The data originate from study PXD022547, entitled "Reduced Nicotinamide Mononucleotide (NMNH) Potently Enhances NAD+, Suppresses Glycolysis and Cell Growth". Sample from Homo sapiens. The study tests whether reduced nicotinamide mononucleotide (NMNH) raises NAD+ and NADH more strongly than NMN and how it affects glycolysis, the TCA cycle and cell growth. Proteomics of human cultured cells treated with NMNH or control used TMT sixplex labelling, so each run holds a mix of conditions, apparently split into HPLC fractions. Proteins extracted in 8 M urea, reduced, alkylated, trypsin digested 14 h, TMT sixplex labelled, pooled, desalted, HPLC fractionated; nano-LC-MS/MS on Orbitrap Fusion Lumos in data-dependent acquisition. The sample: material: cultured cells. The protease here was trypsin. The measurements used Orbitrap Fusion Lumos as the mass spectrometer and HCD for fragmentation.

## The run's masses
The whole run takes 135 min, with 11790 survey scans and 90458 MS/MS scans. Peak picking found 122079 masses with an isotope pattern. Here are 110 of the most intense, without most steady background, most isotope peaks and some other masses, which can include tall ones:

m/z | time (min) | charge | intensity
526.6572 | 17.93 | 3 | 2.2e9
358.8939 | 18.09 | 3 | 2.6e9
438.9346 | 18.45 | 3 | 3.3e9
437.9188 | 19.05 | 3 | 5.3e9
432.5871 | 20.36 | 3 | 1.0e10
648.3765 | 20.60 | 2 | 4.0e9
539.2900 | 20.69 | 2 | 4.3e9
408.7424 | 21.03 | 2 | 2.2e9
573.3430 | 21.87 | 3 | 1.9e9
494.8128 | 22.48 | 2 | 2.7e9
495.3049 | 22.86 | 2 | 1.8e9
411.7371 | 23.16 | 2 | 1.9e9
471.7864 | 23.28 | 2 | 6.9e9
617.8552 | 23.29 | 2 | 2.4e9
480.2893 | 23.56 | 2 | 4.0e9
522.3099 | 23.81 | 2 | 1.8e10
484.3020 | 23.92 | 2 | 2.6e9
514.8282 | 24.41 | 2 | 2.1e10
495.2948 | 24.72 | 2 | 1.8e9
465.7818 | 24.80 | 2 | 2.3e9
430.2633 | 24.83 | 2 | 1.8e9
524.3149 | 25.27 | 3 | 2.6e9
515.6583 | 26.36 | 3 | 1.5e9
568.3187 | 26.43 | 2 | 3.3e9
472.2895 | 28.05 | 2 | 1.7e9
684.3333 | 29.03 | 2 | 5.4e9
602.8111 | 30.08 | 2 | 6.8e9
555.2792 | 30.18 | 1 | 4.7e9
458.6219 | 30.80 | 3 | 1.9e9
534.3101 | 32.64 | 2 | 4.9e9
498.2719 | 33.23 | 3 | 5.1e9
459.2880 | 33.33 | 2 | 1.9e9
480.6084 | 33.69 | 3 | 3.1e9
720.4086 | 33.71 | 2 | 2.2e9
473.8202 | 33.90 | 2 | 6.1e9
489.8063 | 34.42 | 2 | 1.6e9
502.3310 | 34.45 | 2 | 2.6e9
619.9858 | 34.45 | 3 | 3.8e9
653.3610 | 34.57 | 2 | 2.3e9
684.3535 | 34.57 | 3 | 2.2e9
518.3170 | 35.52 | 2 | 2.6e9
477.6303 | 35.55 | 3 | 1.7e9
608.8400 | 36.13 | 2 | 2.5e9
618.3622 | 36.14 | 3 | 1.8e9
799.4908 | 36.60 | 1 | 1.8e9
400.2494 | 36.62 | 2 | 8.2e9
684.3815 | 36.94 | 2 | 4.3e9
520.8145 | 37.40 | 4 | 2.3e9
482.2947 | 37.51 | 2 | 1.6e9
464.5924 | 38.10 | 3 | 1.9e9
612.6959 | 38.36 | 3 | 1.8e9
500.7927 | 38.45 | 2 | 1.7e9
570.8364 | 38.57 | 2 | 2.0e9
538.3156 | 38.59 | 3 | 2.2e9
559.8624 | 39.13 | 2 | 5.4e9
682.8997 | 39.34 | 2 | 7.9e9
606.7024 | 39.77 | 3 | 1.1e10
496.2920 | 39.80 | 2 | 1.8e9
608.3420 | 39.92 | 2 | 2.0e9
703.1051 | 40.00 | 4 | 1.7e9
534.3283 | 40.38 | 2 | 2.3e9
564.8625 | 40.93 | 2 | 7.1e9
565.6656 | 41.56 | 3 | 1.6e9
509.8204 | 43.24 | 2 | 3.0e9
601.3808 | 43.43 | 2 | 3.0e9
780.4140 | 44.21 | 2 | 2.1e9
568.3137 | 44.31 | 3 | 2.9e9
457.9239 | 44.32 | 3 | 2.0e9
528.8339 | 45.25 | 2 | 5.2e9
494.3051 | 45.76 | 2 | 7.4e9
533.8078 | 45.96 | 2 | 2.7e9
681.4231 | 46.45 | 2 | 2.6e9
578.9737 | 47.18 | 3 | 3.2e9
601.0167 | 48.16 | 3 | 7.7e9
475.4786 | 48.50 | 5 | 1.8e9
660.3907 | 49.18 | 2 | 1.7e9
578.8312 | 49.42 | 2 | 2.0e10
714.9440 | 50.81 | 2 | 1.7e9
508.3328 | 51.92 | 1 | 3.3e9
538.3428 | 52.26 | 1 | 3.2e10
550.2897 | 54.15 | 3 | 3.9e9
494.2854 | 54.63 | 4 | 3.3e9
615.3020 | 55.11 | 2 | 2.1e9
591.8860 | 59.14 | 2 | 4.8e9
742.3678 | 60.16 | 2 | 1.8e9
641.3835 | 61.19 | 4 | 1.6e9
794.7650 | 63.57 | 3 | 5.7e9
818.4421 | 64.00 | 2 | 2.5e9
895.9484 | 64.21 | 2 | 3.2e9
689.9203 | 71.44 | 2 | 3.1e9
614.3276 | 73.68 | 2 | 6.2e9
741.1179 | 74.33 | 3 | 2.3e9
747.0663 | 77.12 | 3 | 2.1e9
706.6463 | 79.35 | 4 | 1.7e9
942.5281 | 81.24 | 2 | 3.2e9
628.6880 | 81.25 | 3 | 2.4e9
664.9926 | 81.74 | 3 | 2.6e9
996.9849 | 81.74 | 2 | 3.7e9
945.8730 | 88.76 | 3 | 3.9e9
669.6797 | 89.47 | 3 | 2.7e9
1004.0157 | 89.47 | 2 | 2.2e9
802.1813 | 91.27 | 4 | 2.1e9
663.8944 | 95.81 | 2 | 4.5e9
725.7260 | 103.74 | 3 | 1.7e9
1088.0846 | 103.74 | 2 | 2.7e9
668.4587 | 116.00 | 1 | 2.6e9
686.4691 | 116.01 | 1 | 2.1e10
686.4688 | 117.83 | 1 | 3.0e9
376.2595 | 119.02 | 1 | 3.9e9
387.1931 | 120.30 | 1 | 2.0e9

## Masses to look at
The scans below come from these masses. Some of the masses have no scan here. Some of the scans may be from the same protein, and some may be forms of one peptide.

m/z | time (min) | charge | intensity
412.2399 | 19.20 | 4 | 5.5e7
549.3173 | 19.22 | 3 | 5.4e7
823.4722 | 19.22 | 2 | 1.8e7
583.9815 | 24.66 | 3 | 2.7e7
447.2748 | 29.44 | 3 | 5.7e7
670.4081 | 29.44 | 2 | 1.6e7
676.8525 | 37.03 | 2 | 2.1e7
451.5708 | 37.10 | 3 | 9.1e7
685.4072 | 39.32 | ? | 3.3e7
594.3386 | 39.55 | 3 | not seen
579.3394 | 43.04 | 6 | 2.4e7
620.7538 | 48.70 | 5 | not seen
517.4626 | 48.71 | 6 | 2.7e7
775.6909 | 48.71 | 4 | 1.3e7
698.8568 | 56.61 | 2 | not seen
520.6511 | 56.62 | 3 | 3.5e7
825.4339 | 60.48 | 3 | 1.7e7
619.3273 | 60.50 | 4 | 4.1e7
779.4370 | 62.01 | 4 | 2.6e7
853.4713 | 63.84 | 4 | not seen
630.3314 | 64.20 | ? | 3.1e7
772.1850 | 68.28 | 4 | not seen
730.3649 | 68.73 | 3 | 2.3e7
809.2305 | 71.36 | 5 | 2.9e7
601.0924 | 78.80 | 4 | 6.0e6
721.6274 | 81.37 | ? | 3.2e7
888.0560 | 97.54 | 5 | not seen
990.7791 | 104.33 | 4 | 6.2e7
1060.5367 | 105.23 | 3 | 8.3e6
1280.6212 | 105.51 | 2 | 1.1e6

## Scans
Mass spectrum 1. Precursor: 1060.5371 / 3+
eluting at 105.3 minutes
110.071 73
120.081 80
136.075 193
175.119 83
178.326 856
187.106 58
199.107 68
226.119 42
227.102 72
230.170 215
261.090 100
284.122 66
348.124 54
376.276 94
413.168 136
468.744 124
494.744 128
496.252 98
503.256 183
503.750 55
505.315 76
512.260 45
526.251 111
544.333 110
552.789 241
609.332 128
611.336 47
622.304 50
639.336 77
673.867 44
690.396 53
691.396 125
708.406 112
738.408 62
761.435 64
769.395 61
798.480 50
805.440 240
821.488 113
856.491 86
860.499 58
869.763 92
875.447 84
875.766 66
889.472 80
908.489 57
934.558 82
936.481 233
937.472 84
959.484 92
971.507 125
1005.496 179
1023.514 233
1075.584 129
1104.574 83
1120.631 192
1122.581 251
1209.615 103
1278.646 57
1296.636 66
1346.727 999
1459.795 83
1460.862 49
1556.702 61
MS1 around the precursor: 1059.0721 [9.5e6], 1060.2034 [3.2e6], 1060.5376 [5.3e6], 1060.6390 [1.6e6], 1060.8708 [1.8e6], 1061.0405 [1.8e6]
Assignments: 120.081 imm F | 136.075 imm Y | 175.119 y1+ | 187.106 int SV | 199.107 int PE-CO | 227.102 int PE | 230.170 whole tag | 261.090 int ME | 284.122 int PEG | 348.124 int SME | 413.168 int PEGE | 496.252 y4+ | 526.251 int PEGEI | 544.333 b3+ | 609.332 y5+ | 639.336 int PEGEIL | 673.867 y12++ | 690.396 y6-H2O+ | 691.396 b4+ | 708.406 y6+ | 805.440 b5+ | 821.488 y7+ | 908.489 a6+ | 934.558 y8+ | 936.481 b6+ | 1005.496 b7-H2O+ | 1023.514 b7+ | 1104.574 b8-H2O+ | 1120.631 y10+ | 1122.581 b8+ | 1209.615 b9+ | 1278.646 b10-H2O+ | 1296.636 b10+ | 1346.727 y12+ | 1459.795 y13+ | 1556.702 b12+
Ranking:
1. [TMT6plex]-SLNFNMSVSSMEYIPEGEILVITYGR picked at isotope +1 (prob. 0.99)

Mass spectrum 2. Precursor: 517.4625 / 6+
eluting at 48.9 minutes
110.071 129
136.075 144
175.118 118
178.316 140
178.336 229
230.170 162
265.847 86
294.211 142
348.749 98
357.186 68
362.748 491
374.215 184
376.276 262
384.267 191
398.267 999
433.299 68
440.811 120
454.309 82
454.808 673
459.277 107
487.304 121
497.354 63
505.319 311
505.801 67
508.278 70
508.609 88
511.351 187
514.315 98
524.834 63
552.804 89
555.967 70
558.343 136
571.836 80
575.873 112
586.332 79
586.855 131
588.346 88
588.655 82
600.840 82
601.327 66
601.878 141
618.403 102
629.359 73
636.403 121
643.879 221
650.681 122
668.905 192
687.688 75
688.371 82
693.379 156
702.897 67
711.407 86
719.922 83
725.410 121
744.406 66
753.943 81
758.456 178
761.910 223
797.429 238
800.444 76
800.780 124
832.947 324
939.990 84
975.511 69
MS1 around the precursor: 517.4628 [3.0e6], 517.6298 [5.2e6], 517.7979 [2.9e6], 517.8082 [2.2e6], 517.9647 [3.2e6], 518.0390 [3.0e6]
Assignments: 110.071 imm H | 175.118 y1+ | 230.170 whole tag | 265.847 b3+++ | 357.186 y3-NH3+ | 362.748 b2++ | 374.215 y3+ | 398.267 b3++ | 454.808 b4++ | 487.304 y4+ | 508.278 y13+++ | 508.609 y13+++ iso1 | 511.351 b5++ | 571.836 y10++ | 575.873 b6++ | 588.346 y5+ | 588.655 y16+++ | 650.681 y18+++ | 668.905 b8++ | 693.379 y12++ | 758.456 y7+ | 761.910 y13++ | 797.429 y14++ | 800.444 b18+++ | 800.780 b18+++ iso1 | 832.947 y15++ | 939.990 y17++ | 975.511 y18++
Ranking:
1. [TMT6plex]-K[TMT6plex]HALLEADVAAHQDRIDGITIQAR (prob. 0.99)

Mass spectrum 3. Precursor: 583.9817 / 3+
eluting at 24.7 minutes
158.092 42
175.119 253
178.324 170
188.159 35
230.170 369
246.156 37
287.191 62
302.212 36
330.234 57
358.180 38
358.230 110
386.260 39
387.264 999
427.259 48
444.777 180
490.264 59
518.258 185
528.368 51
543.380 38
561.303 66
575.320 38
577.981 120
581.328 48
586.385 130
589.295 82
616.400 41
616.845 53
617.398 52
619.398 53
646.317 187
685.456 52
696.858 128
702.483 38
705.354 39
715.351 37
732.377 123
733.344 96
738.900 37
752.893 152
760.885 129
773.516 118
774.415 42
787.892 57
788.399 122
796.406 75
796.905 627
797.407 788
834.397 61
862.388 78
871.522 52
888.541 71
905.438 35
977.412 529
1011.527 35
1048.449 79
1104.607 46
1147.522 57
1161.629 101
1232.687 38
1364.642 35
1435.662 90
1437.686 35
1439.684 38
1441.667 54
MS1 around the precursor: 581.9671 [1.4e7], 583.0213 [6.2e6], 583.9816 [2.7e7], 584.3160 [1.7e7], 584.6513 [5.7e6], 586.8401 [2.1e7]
Assignments: 158.092 y1-NH3+ | 175.119 y1+ | 230.170 whole tag | 246.156 y2+ | 287.191 b1+ | 302.212 y3++ | 330.234 a2+ | 358.230 b2+ | 387.264 y5++ | 444.777 y6++ | 490.264 a3+ | 518.258 b3+ | 528.368 int AVK[TMT6plex] | 561.303 a4+ | 577.981 precursor-H2O+++ | 581.328 y9++ | 586.385 y3-NH3+ | 589.295 b4+ | 616.845 y10++ | 646.317 b5+ | 685.456 y4-NH3+ | 696.858 y11++ | 702.483 y4+ | 705.354 a6+ | 715.351 b6-H2O+ | 732.377 y12++ | 733.344 b6+ | 752.893 b11++ | 773.516 y5+ | 788.399 b12++ | 834.397 a7+ | 862.388 b7+ | 871.522 y6-NH3+ | 888.541 y6+ | 977.412 b8+ | 1048.449 b9+ | 1104.607 y8+ | 1147.522 b10+ | 1161.629 y9+ | 1232.687 y10+
Ranking:
1. [TMT6plex]-GAC[Carbamidomethyl]AGSEDAVK[TMT6plex]AR (prob. 0.99)

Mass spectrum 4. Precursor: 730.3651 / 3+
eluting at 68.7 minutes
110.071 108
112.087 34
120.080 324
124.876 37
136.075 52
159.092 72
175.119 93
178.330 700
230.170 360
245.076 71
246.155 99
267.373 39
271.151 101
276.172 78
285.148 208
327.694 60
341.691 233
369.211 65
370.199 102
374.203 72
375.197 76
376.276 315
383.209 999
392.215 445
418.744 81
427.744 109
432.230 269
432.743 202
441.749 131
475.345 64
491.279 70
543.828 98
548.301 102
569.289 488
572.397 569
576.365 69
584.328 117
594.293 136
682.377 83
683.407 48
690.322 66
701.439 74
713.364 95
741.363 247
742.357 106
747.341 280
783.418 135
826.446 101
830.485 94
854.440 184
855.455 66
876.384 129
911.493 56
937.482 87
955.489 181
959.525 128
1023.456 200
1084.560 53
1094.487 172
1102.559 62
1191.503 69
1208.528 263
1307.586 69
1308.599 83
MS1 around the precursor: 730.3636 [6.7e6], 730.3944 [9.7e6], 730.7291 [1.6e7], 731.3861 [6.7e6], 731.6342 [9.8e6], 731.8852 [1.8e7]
Assignments: 110.071 imm H | 112.087 imm R-NH3 | 120.080 imm F | 159.092 imm W | 175.119 y1+ | 230.170 whole tag | 246.155 y2+ | 285.148 b3++ | 341.691 b4++ | 375.197 y3+ | 383.209 b5-H2O++ | 392.215 b5++ | 432.230 b2+ | 432.743 b6-H2O++ | 441.749 b6++ | 491.279 b7++ | 548.301 b8++ | 569.289 b3+ | 682.377 b4+ | 690.322 y5+ | 713.364 b11-NH3++ | 747.341 y6+ | 783.418 b5+ | 876.384 y7+ | 1023.456 y8+ | 1094.487 y9+ | 1191.503 y10-NH3+ | 1208.528 y10+ | 1307.586 y11+ | 1308.599 y11+ iso1
Ranking:
1. [TMT6plex]-SDHLTVVNAFEGWEEAR (prob. 0.99)

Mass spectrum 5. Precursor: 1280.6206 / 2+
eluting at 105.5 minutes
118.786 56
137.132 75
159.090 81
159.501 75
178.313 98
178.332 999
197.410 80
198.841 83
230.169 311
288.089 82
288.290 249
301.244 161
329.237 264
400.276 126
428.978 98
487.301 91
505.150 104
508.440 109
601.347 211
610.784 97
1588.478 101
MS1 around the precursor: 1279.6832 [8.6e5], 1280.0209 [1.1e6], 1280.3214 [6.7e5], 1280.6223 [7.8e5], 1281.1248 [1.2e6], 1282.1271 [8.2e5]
Assignments: 159.090 imm W | 230.169 whole tag | 301.244 a1+ | 329.237 b1+ | 400.276 b2+ | 487.301 b3+ | 601.347 b4+
Ranking:
1. [TMT6plex]-VASNPYTWFTMEALEETWR (prob. 0.60)

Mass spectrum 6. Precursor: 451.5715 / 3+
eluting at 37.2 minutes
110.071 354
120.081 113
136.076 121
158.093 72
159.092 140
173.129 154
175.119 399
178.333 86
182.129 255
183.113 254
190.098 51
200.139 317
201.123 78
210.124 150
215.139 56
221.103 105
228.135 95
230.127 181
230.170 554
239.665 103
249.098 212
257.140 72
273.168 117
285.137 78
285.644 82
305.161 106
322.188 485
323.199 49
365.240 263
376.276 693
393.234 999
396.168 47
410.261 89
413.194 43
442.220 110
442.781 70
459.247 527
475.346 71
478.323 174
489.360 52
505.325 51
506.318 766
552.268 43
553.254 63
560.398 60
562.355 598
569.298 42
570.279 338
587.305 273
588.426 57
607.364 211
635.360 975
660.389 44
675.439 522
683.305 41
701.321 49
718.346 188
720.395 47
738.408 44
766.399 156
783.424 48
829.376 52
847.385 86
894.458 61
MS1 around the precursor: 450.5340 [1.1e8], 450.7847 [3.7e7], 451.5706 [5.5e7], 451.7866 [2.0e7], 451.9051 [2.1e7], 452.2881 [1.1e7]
Assignments: 110.071 imm H | 120.081 imm F | 136.076 imm Y | 158.093 y1-NH3+ | 175.119 y1+ | 230.127 y3++ | 230.170 whole tag | 257.140 int HF-CO | 285.137 int HF | 285.644 y4-NH3++ | 305.161 y2-NH3+ | 322.188 y2+ | 365.240 a1+ | 393.234 b1+ | 413.194 int QHF | 442.220 y3-NH3+ | 459.247 y3+ | 478.323 a2+ | 506.318 b2+ | 569.298 y4-H2O+ | 570.279 y4-NH3+ | 587.305 y4+ | 607.364 a3+ | 635.360 b3+ | 701.321 y5-NH3+ | 718.346 y5+ | 738.408 a4+ | 766.399 b4+ | 829.376 y6-H2O+ | 847.385 y6+ | 894.458 b5+
Ranking:
1. [TMT6plex]-YIEMQHFR (prob. 0.99)

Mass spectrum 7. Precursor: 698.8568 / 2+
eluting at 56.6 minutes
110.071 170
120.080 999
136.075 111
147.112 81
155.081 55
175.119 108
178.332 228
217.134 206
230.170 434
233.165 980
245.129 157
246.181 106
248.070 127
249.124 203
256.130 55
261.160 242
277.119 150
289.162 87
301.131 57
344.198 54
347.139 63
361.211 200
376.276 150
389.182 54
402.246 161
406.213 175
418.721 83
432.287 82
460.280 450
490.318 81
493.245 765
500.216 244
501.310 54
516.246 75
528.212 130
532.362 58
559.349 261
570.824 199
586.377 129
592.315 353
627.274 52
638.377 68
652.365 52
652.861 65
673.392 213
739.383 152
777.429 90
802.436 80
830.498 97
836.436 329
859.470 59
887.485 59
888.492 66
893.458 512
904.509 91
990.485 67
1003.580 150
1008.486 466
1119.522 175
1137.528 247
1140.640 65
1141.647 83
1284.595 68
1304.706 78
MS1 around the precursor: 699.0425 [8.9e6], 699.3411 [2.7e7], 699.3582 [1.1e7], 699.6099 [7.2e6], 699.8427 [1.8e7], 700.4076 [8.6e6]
Assignments: none
Ranking: no peptide assigned

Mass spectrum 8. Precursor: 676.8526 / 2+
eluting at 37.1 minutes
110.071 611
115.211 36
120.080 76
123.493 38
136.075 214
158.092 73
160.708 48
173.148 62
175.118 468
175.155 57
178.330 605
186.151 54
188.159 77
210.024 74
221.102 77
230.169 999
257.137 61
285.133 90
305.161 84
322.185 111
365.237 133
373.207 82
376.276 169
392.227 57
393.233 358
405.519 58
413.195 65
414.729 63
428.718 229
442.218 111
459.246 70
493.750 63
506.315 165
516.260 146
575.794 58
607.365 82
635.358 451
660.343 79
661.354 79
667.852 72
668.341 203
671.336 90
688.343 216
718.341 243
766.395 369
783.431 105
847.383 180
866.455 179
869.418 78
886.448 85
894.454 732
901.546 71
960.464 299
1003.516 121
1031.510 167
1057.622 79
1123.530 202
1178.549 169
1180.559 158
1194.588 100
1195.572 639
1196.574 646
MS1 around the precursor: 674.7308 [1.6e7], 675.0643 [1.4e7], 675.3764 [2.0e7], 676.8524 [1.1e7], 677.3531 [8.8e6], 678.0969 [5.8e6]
The same neutral mass as scan 6, in a different charge state and at about the same time. The peaks in common include that scan's b3+, b4+, b5+, y1+, y2+, y3+, y5+ and y6+.
Assignments: 110.071 imm H | 120.080 imm F | 136.075 imm Y | 158.092 y1-NH3+ | 175.118 y1+ | 230.169 whole tag | 257.137 int HF-CO | 285.133 int HF | 305.161 y2-NH3+ | 322.185 y2+ | 365.237 a1+ | 393.233 b1+ | 442.218 y3-NH3+ | 459.246 y3+ | 506.315 b2+ | 516.260 b6++ | 607.365 a3+ | 635.358 b3+ | 668.341 precursor-NH3++ | 718.341 y5+ | 766.395 b4+ | 847.383 y6+ | 866.455 a5+ | 894.454 b5+ | 960.464 y7+ | 1003.516 a6+ | 1031.510 b6+
Ranking:
1. [TMT6plex]-YIEMQHFR (prob. 0.99)

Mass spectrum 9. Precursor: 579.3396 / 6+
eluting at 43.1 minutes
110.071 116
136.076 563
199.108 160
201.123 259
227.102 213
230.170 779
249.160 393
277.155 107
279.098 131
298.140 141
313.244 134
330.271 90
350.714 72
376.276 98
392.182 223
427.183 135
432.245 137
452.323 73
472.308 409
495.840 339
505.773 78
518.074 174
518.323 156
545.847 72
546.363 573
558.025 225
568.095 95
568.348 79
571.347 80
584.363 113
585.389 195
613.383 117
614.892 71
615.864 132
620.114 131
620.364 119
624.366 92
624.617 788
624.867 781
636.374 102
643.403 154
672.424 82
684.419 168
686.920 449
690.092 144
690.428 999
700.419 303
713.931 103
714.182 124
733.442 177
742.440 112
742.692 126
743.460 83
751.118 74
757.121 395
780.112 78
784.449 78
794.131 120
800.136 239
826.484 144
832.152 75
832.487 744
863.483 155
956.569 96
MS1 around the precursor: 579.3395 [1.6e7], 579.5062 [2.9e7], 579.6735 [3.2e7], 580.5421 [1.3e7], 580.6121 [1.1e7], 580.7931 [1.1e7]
Assignments: 110.071 imm H | 136.076 imm Y | 199.108 int PE-CO | 201.123 int IS | 227.102 int PE | 230.170 whole tag | 249.160 a2+ | 277.155 b2+ | 279.098 int YD | 298.140 int PEA | 376.276 y1+ | 392.182 b3+ | 427.183 int PEAE | 452.323 y4++ | 472.308 int NK[TMT6plex] | 495.840 y5++ | 546.363 y6++ | 584.363 int K[TMT6plex]PE | 585.389 int LNK[TMT6plex] | 614.892 y7++ | 643.403 y8++ | 686.920 y9++ | 690.428 y13+++ | 700.419 int DLNK[TMT6plex] | 733.442 y14+++ | 743.460 y10++ | 757.121 y15+++ | 800.136 y16+++ | 832.487 y17+++
Ranking:
1. IYDLNK[TMT6plex]PEAEPK[TMT6plex]EISGHTSGIK[TMT6plex]K[TMT6plex] (prob. 0.99)

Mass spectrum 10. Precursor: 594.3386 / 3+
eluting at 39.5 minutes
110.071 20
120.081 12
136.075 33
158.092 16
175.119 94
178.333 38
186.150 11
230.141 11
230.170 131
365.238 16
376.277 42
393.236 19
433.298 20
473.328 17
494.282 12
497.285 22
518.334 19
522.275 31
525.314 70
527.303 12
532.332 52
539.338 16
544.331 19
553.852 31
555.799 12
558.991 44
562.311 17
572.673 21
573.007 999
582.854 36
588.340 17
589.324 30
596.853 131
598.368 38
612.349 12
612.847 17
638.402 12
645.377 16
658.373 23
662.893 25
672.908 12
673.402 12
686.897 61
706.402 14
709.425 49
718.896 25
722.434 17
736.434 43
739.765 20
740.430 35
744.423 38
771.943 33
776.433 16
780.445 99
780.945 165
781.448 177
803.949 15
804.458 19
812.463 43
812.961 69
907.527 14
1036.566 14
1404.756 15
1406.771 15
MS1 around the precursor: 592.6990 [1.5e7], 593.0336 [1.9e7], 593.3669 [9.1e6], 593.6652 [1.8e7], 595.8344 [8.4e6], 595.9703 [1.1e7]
Assignments: 136.075 imm Y | 158.092 y1-NH3+ | 175.119 y1+ | 230.170 whole tag | 365.238 a1+ | 393.236 b1+ | 494.282 a2+ | 522.275 b2+ | 525.314 y5-CH4SO+ | 532.332 b5++ | 573.007 precursor-CH4SO+++ | 588.340 precursor-H2O+++ | 596.853 b6++ | 645.377 b7++ | 706.402 b4+ | 718.896 b8++ | 803.949 b10++ | 804.458 b10++ iso1
Ranking:
1. [TMT6plex]-YEALK[TMT6plex]EPM[Oxidation]VAR (prob. 0.99)

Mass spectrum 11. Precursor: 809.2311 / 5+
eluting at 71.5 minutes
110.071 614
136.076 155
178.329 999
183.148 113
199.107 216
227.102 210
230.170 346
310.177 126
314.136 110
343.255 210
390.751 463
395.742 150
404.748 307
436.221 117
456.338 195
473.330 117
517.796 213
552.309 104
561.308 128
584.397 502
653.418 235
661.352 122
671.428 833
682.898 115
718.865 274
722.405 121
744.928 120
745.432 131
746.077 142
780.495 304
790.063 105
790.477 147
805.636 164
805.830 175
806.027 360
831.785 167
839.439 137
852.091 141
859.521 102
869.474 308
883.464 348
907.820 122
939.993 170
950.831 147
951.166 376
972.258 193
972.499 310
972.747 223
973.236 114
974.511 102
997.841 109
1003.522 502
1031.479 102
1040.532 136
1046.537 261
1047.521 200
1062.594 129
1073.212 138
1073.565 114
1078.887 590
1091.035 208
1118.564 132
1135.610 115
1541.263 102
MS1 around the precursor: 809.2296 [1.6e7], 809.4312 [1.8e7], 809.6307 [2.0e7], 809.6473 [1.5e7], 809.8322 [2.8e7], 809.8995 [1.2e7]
Assignments: 110.071 imm H | 199.107 int PE-CO | 227.102 int PE | 230.170 whole tag | 314.136 int PES | 343.255 b1+ | 395.742 b5-H2O++ | 404.748 b5++ | 456.338 b2+ | 517.796 b7++ | 552.309 b8-H2O++ | 561.308 b8++ | 584.397 b3+ | 653.418 b4-H2O+ | 661.352 b10++ | 671.428 b4+ | 718.865 b11++ | 744.928 y11++ | 745.432 y11++ iso1 | 746.077 y15+++ | 790.477 b5-H2O+ | 805.636 precursor-H2O^5 | 805.830 precursor-NH3^5 | 806.027 precursor-NH3^5 iso1 | 831.785 y17+++ | 839.439 b13++ | 859.521 y6-NH3+ | 869.474 y18+++ | 907.820 y19+++ | 939.993 y14++ | 950.831 y20+++ | 951.166 y20+++ iso1 | 974.511 y21+++ | 1003.522 y22+++ | 1046.537 y23+++ | 1078.887 y24+++
Ranking:
1. [TMT6plex]-LIQSHPESAEDLQEK[TMT6plex]C[Carbamidomethyl]TELNQAWSSLGK[TMT6plex]R (prob. 0.99)

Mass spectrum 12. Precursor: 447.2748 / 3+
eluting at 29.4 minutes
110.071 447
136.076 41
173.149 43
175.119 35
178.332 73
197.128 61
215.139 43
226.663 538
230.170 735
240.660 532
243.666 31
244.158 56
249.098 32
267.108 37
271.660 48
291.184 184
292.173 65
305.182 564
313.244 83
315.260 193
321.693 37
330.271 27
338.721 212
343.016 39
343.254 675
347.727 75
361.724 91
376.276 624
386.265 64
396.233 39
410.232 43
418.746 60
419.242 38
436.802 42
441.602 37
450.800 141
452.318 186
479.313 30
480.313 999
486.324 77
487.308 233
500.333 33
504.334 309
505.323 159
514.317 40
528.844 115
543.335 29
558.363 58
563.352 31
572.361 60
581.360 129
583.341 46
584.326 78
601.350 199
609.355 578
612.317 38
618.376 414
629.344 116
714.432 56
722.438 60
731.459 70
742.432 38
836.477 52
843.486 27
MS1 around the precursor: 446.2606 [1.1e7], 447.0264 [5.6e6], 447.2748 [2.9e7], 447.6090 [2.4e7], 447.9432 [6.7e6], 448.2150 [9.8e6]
Assignments: 110.071 imm H | 230.170 whole tag | 240.660 b2++ | 244.158 y2-NH3++ | 249.098 int HE-H2O | 267.108 int HE | 305.182 b3++ | 315.260 a1+ | 343.254 b1+ | 361.724 b4++ | 376.276 y1+ | 410.232 b5-NH3++ | 418.746 b5++ | 441.602 precursor-NH3+++ | 452.318 a2+ | 480.313 b2+ | 486.324 y2-H2O+ | 487.308 y2-NH3+ | 504.334 y2+ | 581.360 a3+ | 601.350 y3-NH3+ | 609.355 b3+ | 618.376 y3+ | 714.432 y4-NH3+ | 722.438 b4+ | 731.459 y4+ | 836.477 b5+
Ranking:
1. [TMT6plex]-LHELNQK[TMT6plex] (prob. 0.99)

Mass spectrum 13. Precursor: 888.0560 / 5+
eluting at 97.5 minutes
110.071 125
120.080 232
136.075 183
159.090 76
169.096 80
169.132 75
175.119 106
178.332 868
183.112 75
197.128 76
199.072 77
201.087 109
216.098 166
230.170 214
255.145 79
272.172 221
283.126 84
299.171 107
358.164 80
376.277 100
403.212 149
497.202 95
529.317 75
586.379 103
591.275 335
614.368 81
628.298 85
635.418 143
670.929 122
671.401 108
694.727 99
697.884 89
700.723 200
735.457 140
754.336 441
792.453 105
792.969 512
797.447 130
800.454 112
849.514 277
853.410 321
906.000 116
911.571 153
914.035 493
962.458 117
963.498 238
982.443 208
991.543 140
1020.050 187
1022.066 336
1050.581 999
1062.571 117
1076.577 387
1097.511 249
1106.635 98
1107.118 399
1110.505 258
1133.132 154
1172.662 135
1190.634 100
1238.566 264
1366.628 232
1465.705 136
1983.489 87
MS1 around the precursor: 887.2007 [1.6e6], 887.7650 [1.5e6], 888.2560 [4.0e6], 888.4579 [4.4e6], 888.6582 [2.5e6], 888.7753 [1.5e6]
Assignments: 136.075 imm Y | 175.119 y1+ | 201.087 int AE | 230.170 whole tag | 255.145 y2-NH3+ | 272.172 y2+ | 299.171 int VQA | 403.212 y3+ | 586.379 b3+ | 591.275 y5+ | 635.418 b7++ | 670.929 b8++ | 700.723 b15+++ | 735.457 b9++ | 754.336 y6+ | 792.969 b10++ | 849.514 b11++ | 853.410 y7+ | 914.035 b12++ | 982.443 y8+ | 1022.066 b14++ | 1050.581 b15++ | 1107.118 b16++ | 1110.505 y9+ | 1238.566 y10+ | 1366.628 y11+ | 1465.705 y12+
Ranking:
1. LK[TMT6plex]DINK[TMT6plex]VAEDLESEGLMAEEVQAVQQQEVYGMMPR (prob. 0.99)

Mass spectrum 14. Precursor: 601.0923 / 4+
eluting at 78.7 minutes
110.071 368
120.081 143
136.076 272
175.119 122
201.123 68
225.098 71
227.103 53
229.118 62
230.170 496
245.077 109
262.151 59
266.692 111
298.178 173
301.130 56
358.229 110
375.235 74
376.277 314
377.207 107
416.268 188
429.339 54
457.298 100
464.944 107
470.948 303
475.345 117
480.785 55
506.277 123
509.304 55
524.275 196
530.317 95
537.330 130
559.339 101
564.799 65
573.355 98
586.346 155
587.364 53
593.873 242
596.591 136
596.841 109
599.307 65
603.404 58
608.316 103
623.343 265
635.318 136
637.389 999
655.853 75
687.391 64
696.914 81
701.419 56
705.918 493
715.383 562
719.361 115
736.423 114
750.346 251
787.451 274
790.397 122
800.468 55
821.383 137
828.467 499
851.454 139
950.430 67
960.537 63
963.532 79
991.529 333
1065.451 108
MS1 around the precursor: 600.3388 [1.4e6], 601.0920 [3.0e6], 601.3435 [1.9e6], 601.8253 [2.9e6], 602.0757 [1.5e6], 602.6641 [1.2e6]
Assignments: 110.071 imm H | 136.076 imm Y | 175.119 y1+ | 201.123 int SL | 225.098 int HS | 229.118 int VE | 230.170 whole tag | 266.692 y2++ | 301.130 int YH | 358.229 b1+ | 416.268 y5++ | 457.298 b2+ | 470.948 y10+++ | 480.785 y6++ | 537.330 y7++ | 564.799 b7++ | 586.346 b3+ | 593.873 y8++ | 596.591 precursor-H2O++++ | 596.841 precursor-NH3++++ | 599.307 b8-H2O++ | 608.316 b8++ | 637.389 y9++ | 655.853 b9-H2O++ | 687.391 a4+ | 696.914 y10-H2O++ | 701.419 y4-NH3+ | 705.918 y10++ | 715.383 b4+ | 787.451 y11++ | 800.468 a5+ | 828.467 b5+ | 963.532 a6+ | 991.529 b6+
Ranking:
1. [TMT6plex]-QVEELYHSLLELGEK[TMT6plex]R (prob. 0.99)
Probably mixed in: [TMT6plex]-M[Oxidation]FVLDEADEMLSR (3+, m/z 600.96): 262.151 y2+ | 375.235 y3+ | 506.277 y4+ | 524.275 b2+ | 623.343 b3+ | 635.318 y5+ | 736.423 b4+ | 750.346 y6+ | 821.383 y7+ | 851.454 b5+ | 950.430 y8+ | 1065.451 y9+

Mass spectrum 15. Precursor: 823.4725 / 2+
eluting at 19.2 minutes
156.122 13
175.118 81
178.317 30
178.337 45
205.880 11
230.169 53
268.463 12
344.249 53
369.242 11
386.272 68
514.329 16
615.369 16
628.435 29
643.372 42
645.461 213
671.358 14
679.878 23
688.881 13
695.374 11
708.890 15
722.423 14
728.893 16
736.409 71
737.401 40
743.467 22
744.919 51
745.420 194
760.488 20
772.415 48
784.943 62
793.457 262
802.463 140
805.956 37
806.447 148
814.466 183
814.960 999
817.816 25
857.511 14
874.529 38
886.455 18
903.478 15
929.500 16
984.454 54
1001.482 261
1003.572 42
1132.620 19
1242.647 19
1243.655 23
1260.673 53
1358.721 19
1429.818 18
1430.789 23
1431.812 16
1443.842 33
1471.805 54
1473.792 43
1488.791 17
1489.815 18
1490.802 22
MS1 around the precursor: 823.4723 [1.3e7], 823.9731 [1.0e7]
Assignments: 175.118 y1+ | 230.169 whole tag | 386.272 b1+ | 514.329 b2+ | 615.369 a3+ | 628.435 y3-NH3+ | 643.372 b3+ | 645.461 y3+ | 671.358 b7-NH3++ | 679.878 b7++ | 736.409 b8++ | 743.467 y4-NH3+ | 760.488 y4+ | 772.415 b4+ | 814.466 precursor-H2O++ | 814.960 precursor-NH3++ | 857.511 y5-NH3+ | 874.529 y5+ | 886.455 b5+ | 984.454 b6-NH3+ | 1001.482 b6+ | 1003.572 y6+ | 1132.620 y7+ | 1242.647 y8-H2O+ | 1243.655 y8-NH3+ | 1260.673 y8+
Ranking:
1. [TMT6plex]-RQEENDK[TMT6plex]LR (prob. 0.99)

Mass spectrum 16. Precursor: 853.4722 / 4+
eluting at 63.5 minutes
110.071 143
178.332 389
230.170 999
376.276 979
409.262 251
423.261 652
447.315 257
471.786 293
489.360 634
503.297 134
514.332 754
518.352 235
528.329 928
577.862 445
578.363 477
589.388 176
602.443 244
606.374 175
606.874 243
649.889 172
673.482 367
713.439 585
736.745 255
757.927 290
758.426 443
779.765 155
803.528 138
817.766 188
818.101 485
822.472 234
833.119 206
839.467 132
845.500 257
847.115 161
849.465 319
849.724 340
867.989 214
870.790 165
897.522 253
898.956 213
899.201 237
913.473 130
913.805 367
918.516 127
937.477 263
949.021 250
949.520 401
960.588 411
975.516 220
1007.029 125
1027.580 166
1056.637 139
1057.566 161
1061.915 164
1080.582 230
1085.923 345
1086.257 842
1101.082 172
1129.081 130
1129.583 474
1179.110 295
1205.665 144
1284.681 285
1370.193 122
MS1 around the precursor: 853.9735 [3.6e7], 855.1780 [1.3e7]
Assignments: 230.170 whole tag | 376.276 y1+ | 423.261 b3++ | 471.786 b4++ | 489.360 y2+ | 528.329 b5++ | 577.862 b6++ | 578.363 b6++ iso1 | 602.443 y3+ | 606.374 b7++ | 606.874 b7++ iso1 | 649.889 b8++ | 673.482 y4+ | 757.927 b10++ | 758.426 b10++ iso1 | 817.766 b16+++ | 818.101 b16+++ iso1 | 839.467 b11++ | 913.473 b19+++ | 913.805 b19+++ iso1 | 949.021 y13++ | 949.520 y13++ iso1 | 960.588 y7+ | 1129.081 y17++
Ranking:
1. [TMT6plex]-EK[TMT6plex]EPIVGSTDYGK[TMT6plex]DEDSAEALLK[TMT6plex] (prob. 0.99)

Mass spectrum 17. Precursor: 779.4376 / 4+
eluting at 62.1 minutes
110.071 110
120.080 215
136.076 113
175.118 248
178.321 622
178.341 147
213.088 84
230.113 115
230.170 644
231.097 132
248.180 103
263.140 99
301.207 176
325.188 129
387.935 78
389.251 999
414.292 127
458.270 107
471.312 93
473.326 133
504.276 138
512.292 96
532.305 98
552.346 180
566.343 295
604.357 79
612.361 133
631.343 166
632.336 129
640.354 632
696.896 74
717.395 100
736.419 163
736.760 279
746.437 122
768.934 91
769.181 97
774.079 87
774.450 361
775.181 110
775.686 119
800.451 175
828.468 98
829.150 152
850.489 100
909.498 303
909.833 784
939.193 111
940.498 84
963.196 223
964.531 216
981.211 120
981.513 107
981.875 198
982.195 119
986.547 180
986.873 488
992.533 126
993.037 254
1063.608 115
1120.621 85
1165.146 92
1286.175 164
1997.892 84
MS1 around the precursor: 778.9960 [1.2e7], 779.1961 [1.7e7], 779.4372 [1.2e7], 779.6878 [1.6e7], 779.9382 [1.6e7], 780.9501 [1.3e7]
Assignments: 136.076 imm Y | 175.118 y1+ | 230.170 whole tag | 301.207 b1+ | 389.251 y3+ | 414.292 b2+ | 473.326 a3+ | 504.276 y4+ | 566.343 b7++ | 632.336 y5+ | 717.395 b5+ | 736.419 b14+++ | 775.181 precursor-NH3++++ | 828.468 b16+++ | 909.498 b18+++ | 909.833 b18+++ iso1 | 992.533 y14++ | 993.037 y14++ iso1
Ranking:
1. [TMT6plex]-ALSSEGK[TMT6plex]PYVTK[TMT6plex]EELYQN[Deamidated]LTR (prob. 0.90)

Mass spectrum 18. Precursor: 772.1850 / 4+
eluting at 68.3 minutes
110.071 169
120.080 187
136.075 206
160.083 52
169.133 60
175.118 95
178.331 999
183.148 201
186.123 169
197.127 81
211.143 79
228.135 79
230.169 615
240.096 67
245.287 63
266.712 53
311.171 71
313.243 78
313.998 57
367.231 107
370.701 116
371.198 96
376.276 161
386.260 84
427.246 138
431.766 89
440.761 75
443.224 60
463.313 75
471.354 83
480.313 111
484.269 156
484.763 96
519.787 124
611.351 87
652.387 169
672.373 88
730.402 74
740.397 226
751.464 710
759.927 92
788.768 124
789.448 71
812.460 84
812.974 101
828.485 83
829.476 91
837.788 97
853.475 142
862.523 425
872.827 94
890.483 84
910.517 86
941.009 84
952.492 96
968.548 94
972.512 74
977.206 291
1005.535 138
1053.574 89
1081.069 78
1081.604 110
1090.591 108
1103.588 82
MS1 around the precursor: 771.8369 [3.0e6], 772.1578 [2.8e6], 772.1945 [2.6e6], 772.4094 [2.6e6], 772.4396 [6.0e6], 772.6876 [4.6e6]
Assignments: 110.071 imm H | 175.118 y1+ | 230.169 whole tag | 367.231 b1+ | 370.701 b4++ | 427.246 b5++ | 431.766 y8++ | 480.313 b2+ | 484.269 b6++ | 519.787 b7++ | 611.351 b3+ | 652.387 y6+ | 740.397 b4+ | 812.460 b10++ | 853.475 b5+ | 862.523 y8+ | 910.517 y14++ | 941.009 b12++ | 1005.535 b13++ | 1053.574 b14-NH3++ | 1103.588 b15-H2O++
Ranking:
1. [TMT6plex]-HLMELNALDK[TMT6plex]QEELTPLGVHLAR (prob. 0.99)

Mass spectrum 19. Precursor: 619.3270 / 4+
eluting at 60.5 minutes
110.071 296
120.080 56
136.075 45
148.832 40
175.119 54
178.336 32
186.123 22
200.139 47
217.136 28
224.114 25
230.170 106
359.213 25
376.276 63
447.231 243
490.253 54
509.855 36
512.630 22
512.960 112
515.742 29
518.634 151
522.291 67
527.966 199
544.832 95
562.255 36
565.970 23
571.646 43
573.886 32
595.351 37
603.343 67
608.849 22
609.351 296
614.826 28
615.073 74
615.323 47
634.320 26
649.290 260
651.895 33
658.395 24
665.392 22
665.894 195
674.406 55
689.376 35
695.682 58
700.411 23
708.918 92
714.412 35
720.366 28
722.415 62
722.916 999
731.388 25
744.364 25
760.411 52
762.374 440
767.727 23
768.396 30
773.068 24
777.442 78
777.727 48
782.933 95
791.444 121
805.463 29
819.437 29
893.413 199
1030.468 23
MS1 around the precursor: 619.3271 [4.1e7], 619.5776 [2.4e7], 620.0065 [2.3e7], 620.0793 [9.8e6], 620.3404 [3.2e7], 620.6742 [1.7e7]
Assignments: 110.071 imm H | 175.119 y1+ | 230.170 whole tag | 359.213 b1+ | 447.231 y4+ | 490.253 b2+ | 515.742 y9++ | 527.966 b9+++ | 544.832 b5++ | 562.255 y5+ | 571.646 b10+++ | 603.343 b3+ | 609.351 b6++ | 614.826 precursor-H2O++++ | 615.073 precursor-NH3++++ | 615.323 precursor-NH3++++ iso1 | 649.290 y6+ | 665.894 b7++ | 722.916 b8++ | 744.364 y7-H2O+ | 762.374 y7+ | 782.933 b9-NH3++ | 791.444 b9++ | 893.413 y8+ | 1030.468 y9+
Ranking:
1. [TMT6plex]-EMLQK[TMT6plex]ELNHMLSDTGNR (prob. 0.99)

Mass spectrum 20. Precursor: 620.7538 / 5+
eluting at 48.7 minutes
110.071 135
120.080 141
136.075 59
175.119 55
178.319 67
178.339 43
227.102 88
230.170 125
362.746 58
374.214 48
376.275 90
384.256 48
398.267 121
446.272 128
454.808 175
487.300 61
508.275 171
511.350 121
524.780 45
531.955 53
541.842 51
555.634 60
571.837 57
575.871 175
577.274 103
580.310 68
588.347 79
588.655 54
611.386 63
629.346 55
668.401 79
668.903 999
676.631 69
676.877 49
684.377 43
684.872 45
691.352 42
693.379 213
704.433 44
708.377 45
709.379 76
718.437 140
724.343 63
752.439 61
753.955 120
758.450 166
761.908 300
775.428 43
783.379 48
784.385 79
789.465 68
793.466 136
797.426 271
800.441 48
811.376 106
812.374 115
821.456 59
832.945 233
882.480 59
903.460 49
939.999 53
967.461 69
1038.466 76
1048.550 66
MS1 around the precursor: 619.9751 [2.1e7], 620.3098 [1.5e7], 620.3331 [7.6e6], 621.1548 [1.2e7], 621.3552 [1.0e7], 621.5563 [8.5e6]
Same neutral mass as scan 2, at another charge and at about the same time. The peaks in common include scan 2's y10++, y12++, y13++, y13+++, y14++, y15++, y16+++ and y17++.
Assignments: 110.071 imm H | 175.119 y1+ | 230.170 whole tag | 362.746 b2++ | 374.214 y3+ | 398.267 b3++ | 446.272 b8+++ | 454.808 b4++ | 487.300 y4+ | 508.275 y13+++ | 511.350 b5++ | 531.955 y14+++ | 555.634 y15+++ | 571.837 y10++ | 575.871 b6++ | 588.347 y5+ | 588.655 y16+++ | 611.386 b7++ | 629.346 y11++ | 668.903 b8++ | 684.377 y12-H2O++ | 684.872 y12-NH3++ | 693.379 y12++ | 718.437 b9++ | 753.955 b10++ | 758.450 y7+ | 761.908 y13++ | 797.426 y14++ | 800.441 b18+++ | 832.945 y15++ | 882.480 y16++ | 939.999 y17++
Ranking:
1. [TMT6plex]-K[TMT6plex]HALLEADVAAHQDRIDGITIQAR (prob. 0.99)

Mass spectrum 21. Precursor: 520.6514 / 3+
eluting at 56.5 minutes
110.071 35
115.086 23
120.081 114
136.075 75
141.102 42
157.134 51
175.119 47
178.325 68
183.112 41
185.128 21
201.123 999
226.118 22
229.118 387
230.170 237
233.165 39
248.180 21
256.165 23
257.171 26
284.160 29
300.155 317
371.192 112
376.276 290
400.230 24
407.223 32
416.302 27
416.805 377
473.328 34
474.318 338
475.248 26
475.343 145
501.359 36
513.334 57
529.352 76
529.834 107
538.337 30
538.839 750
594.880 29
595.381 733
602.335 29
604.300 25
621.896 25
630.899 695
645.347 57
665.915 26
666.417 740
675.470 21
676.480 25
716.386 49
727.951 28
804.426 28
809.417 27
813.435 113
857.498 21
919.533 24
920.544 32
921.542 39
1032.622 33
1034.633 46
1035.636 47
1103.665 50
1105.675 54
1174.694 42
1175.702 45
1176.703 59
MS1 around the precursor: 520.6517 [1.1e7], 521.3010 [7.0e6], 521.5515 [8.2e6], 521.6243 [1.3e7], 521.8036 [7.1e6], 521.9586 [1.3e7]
Assignments: 157.134 int LA-CO | 185.128 int LA | 201.123 a2+ | 229.118 b2+ | 230.170 whole tag | 256.165 int LAA | 300.155 b3+ | 371.192 b4+ | 376.276 y1+ | 416.805 y3++ | 474.318 y4++ | 475.343 y2+ | 529.834 y5-H2O++ | 538.839 y5++ | 595.381 y6++ | 602.335 int EDK[TMT6plex] | 621.896 y7-H2O++ | 630.899 y7++ | 666.417 y8++
Ranking:
1. DLAALEDK[TMT6plex]VK[TMT6plex] (prob. 0.99)

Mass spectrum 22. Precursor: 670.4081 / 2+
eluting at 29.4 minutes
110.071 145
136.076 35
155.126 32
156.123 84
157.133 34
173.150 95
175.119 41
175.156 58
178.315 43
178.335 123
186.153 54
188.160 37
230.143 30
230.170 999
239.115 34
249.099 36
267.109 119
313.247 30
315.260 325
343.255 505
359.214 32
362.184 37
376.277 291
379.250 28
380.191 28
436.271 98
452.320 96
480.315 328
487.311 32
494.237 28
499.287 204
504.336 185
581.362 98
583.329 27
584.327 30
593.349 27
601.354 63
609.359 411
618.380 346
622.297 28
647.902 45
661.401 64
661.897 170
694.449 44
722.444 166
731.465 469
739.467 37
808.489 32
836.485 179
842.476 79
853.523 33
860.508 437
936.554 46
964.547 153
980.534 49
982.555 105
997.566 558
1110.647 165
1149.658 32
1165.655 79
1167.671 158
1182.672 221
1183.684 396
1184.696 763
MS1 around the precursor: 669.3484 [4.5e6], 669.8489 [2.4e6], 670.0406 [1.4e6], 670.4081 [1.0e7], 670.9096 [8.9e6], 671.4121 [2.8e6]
Same neutral mass as scan 12, in a different charge state and at about the same time. Recurring here: scan 12's b2+, b3+, b4+, b5+, y1+, y2+, y3+ and y4+.
Assignments: 110.071 imm H | 230.170 whole tag | 239.115 int HE-CO | 249.099 int HE-H2O | 267.109 int HE | 315.260 a1+ | 343.255 b1+ | 362.184 int HEL-H2O | 376.277 y1+ | 380.191 int HEL | 452.320 a2+ | 480.315 b2+ | 487.311 y2-NH3+ | 494.237 int HELN | 499.287 y6++ | 504.336 y2+ | 581.362 a3+ | 601.354 y3-NH3+ | 609.359 b3+ | 618.380 y3+ | 661.401 precursor-H2O++ | 661.897 precursor-NH3++ | 694.449 a4+ | 722.444 b4+ | 731.465 y4+ | 808.489 a5+ | 836.485 b5+ | 860.508 y5+ | 936.554 a6+ | 964.547 b6+ | 980.534 y6-NH3+ | 997.566 y6+
Ranking:
1. [TMT6plex]-LHELNQK[TMT6plex] (prob. 0.99)

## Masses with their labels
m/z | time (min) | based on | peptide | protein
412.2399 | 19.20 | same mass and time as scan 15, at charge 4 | [TMT6plex]-RQEENDK[TMT6plex]LR | SPTAN1
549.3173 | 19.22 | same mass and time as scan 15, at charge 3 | [TMT6plex]-RQEENDK[TMT6plex]LR | SPTAN1
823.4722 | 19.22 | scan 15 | [TMT6plex]-RQEENDK[TMT6plex]LR | SPTAN1
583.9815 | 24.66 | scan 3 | [TMT6plex]-GAC[Carbamidomethyl]AGSEDAVK[TMT6plex]AR | SPTAN1
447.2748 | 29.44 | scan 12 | [TMT6plex]-LHELNQK[TMT6plex] | SPTAN1
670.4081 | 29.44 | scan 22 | [TMT6plex]-LHELNQK[TMT6plex] | SPTAN1
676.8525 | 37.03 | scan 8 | [TMT6plex]-YIEMQHFR | DHX36
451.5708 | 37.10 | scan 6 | [TMT6plex]-YIEMQHFR | DHX36
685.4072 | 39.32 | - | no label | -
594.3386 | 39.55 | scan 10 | [TMT6plex]-YEALK[TMT6plex]EPM[Oxidation]VAR | SPTAN1
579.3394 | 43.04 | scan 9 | IYDLNK[TMT6plex]PEAEPK[TMT6plex]EISGHTSGIK[TMT6plex]K[TMT6plex] | STRAP
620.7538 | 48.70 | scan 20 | [TMT6plex]-K[TMT6plex]HALLEADVAAHQDRIDGITIQAR | SPTAN1
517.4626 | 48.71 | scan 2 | [TMT6plex]-K[TMT6plex]HALLEADVAAHQDRIDGITIQAR | SPTAN1
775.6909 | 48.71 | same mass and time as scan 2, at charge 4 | [TMT6plex]-K[TMT6plex]HALLEADVAAHQDRIDGITIQAR | SPTAN1
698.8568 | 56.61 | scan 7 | no label | -
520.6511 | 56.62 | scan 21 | DLAALEDK[TMT6plex]VK[TMT6plex] | SPTAN1
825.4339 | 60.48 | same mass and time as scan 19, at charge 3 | [TMT6plex]-EMLQK[TMT6plex]ELNHMLSDTGNR | S100A16
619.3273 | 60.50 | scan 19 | [TMT6plex]-EMLQK[TMT6plex]ELNHMLSDTGNR | S100A16
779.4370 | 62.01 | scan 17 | [TMT6plex]-ALSSEGK[TMT6plex]PYVTK[TMT6plex]EELYQN[Deamidated]LTR | SPTAN1
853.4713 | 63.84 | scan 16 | [TMT6plex]-EK[TMT6plex]EPIVGSTDYGK[TMT6plex]DEDSAEALLK[TMT6plex] | SPTAN1
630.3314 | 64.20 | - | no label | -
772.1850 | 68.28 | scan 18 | [TMT6plex]-HLMELNALDK[TMT6plex]QEELTPLGVHLAR | DHX36
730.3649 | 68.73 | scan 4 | [TMT6plex]-SDHLTVVNAFEGWEEAR | DHX36
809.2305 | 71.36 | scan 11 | [TMT6plex]-LIQSHPESAEDLQEK[TMT6plex]C[Carbamidomethyl]TELNQAWSSLGK[TMT6plex]R | SPTAN1
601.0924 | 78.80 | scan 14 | [TMT6plex]-QVEELYHSLLELGEK[TMT6plex]R | SPTAN1
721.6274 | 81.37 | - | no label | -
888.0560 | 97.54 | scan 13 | LK[TMT6plex]DINK[TMT6plex]VAEDLESEGLMAEEVQAVQQQEVYGMMPR | SPTAN1
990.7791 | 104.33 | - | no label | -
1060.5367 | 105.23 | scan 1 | [TMT6plex]-SLNFNMSVSSMEYIPEGEILVITYGR picked at isotope +1 | STRAP
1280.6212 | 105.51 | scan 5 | [TMT6plex]-VASNPYTWFTMEALEETWR (uncertain) | SPTAN1, if the peptide is right

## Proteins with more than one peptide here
- Scans 1 and 9: 2 peptides of Serine-threonine kinase receptor-associated protein (STRAP, Q9Y3F4). These scans cover residues 126-148 and 179-204 of its 350 residues.
- Scans 2, 3, 10, 11, 12, 13, 14, 15, 16, 17, 20, 21 and 22: 11 peptides of Spectrin alpha chain, non-erythrocytic 1 (SPTAN1, Q13813). These scans cover residues 303-312, 719-742, 766-776, 865-871, 908-930, 1068-1083, 1147-1181, 1299-1327, 1620-1632, 2199-2207 and 2415-2435 of its 2472 residues. Scan 5 may belong here too.
- Scans 4, 6, 8 and 18: 3 peptides of ATP-dependent DNA/RNA helicase DHX36 (DHX36, Q9H2U1). These scans cover residues 197-204, 673-695 and 754-770 of its 1008 residues.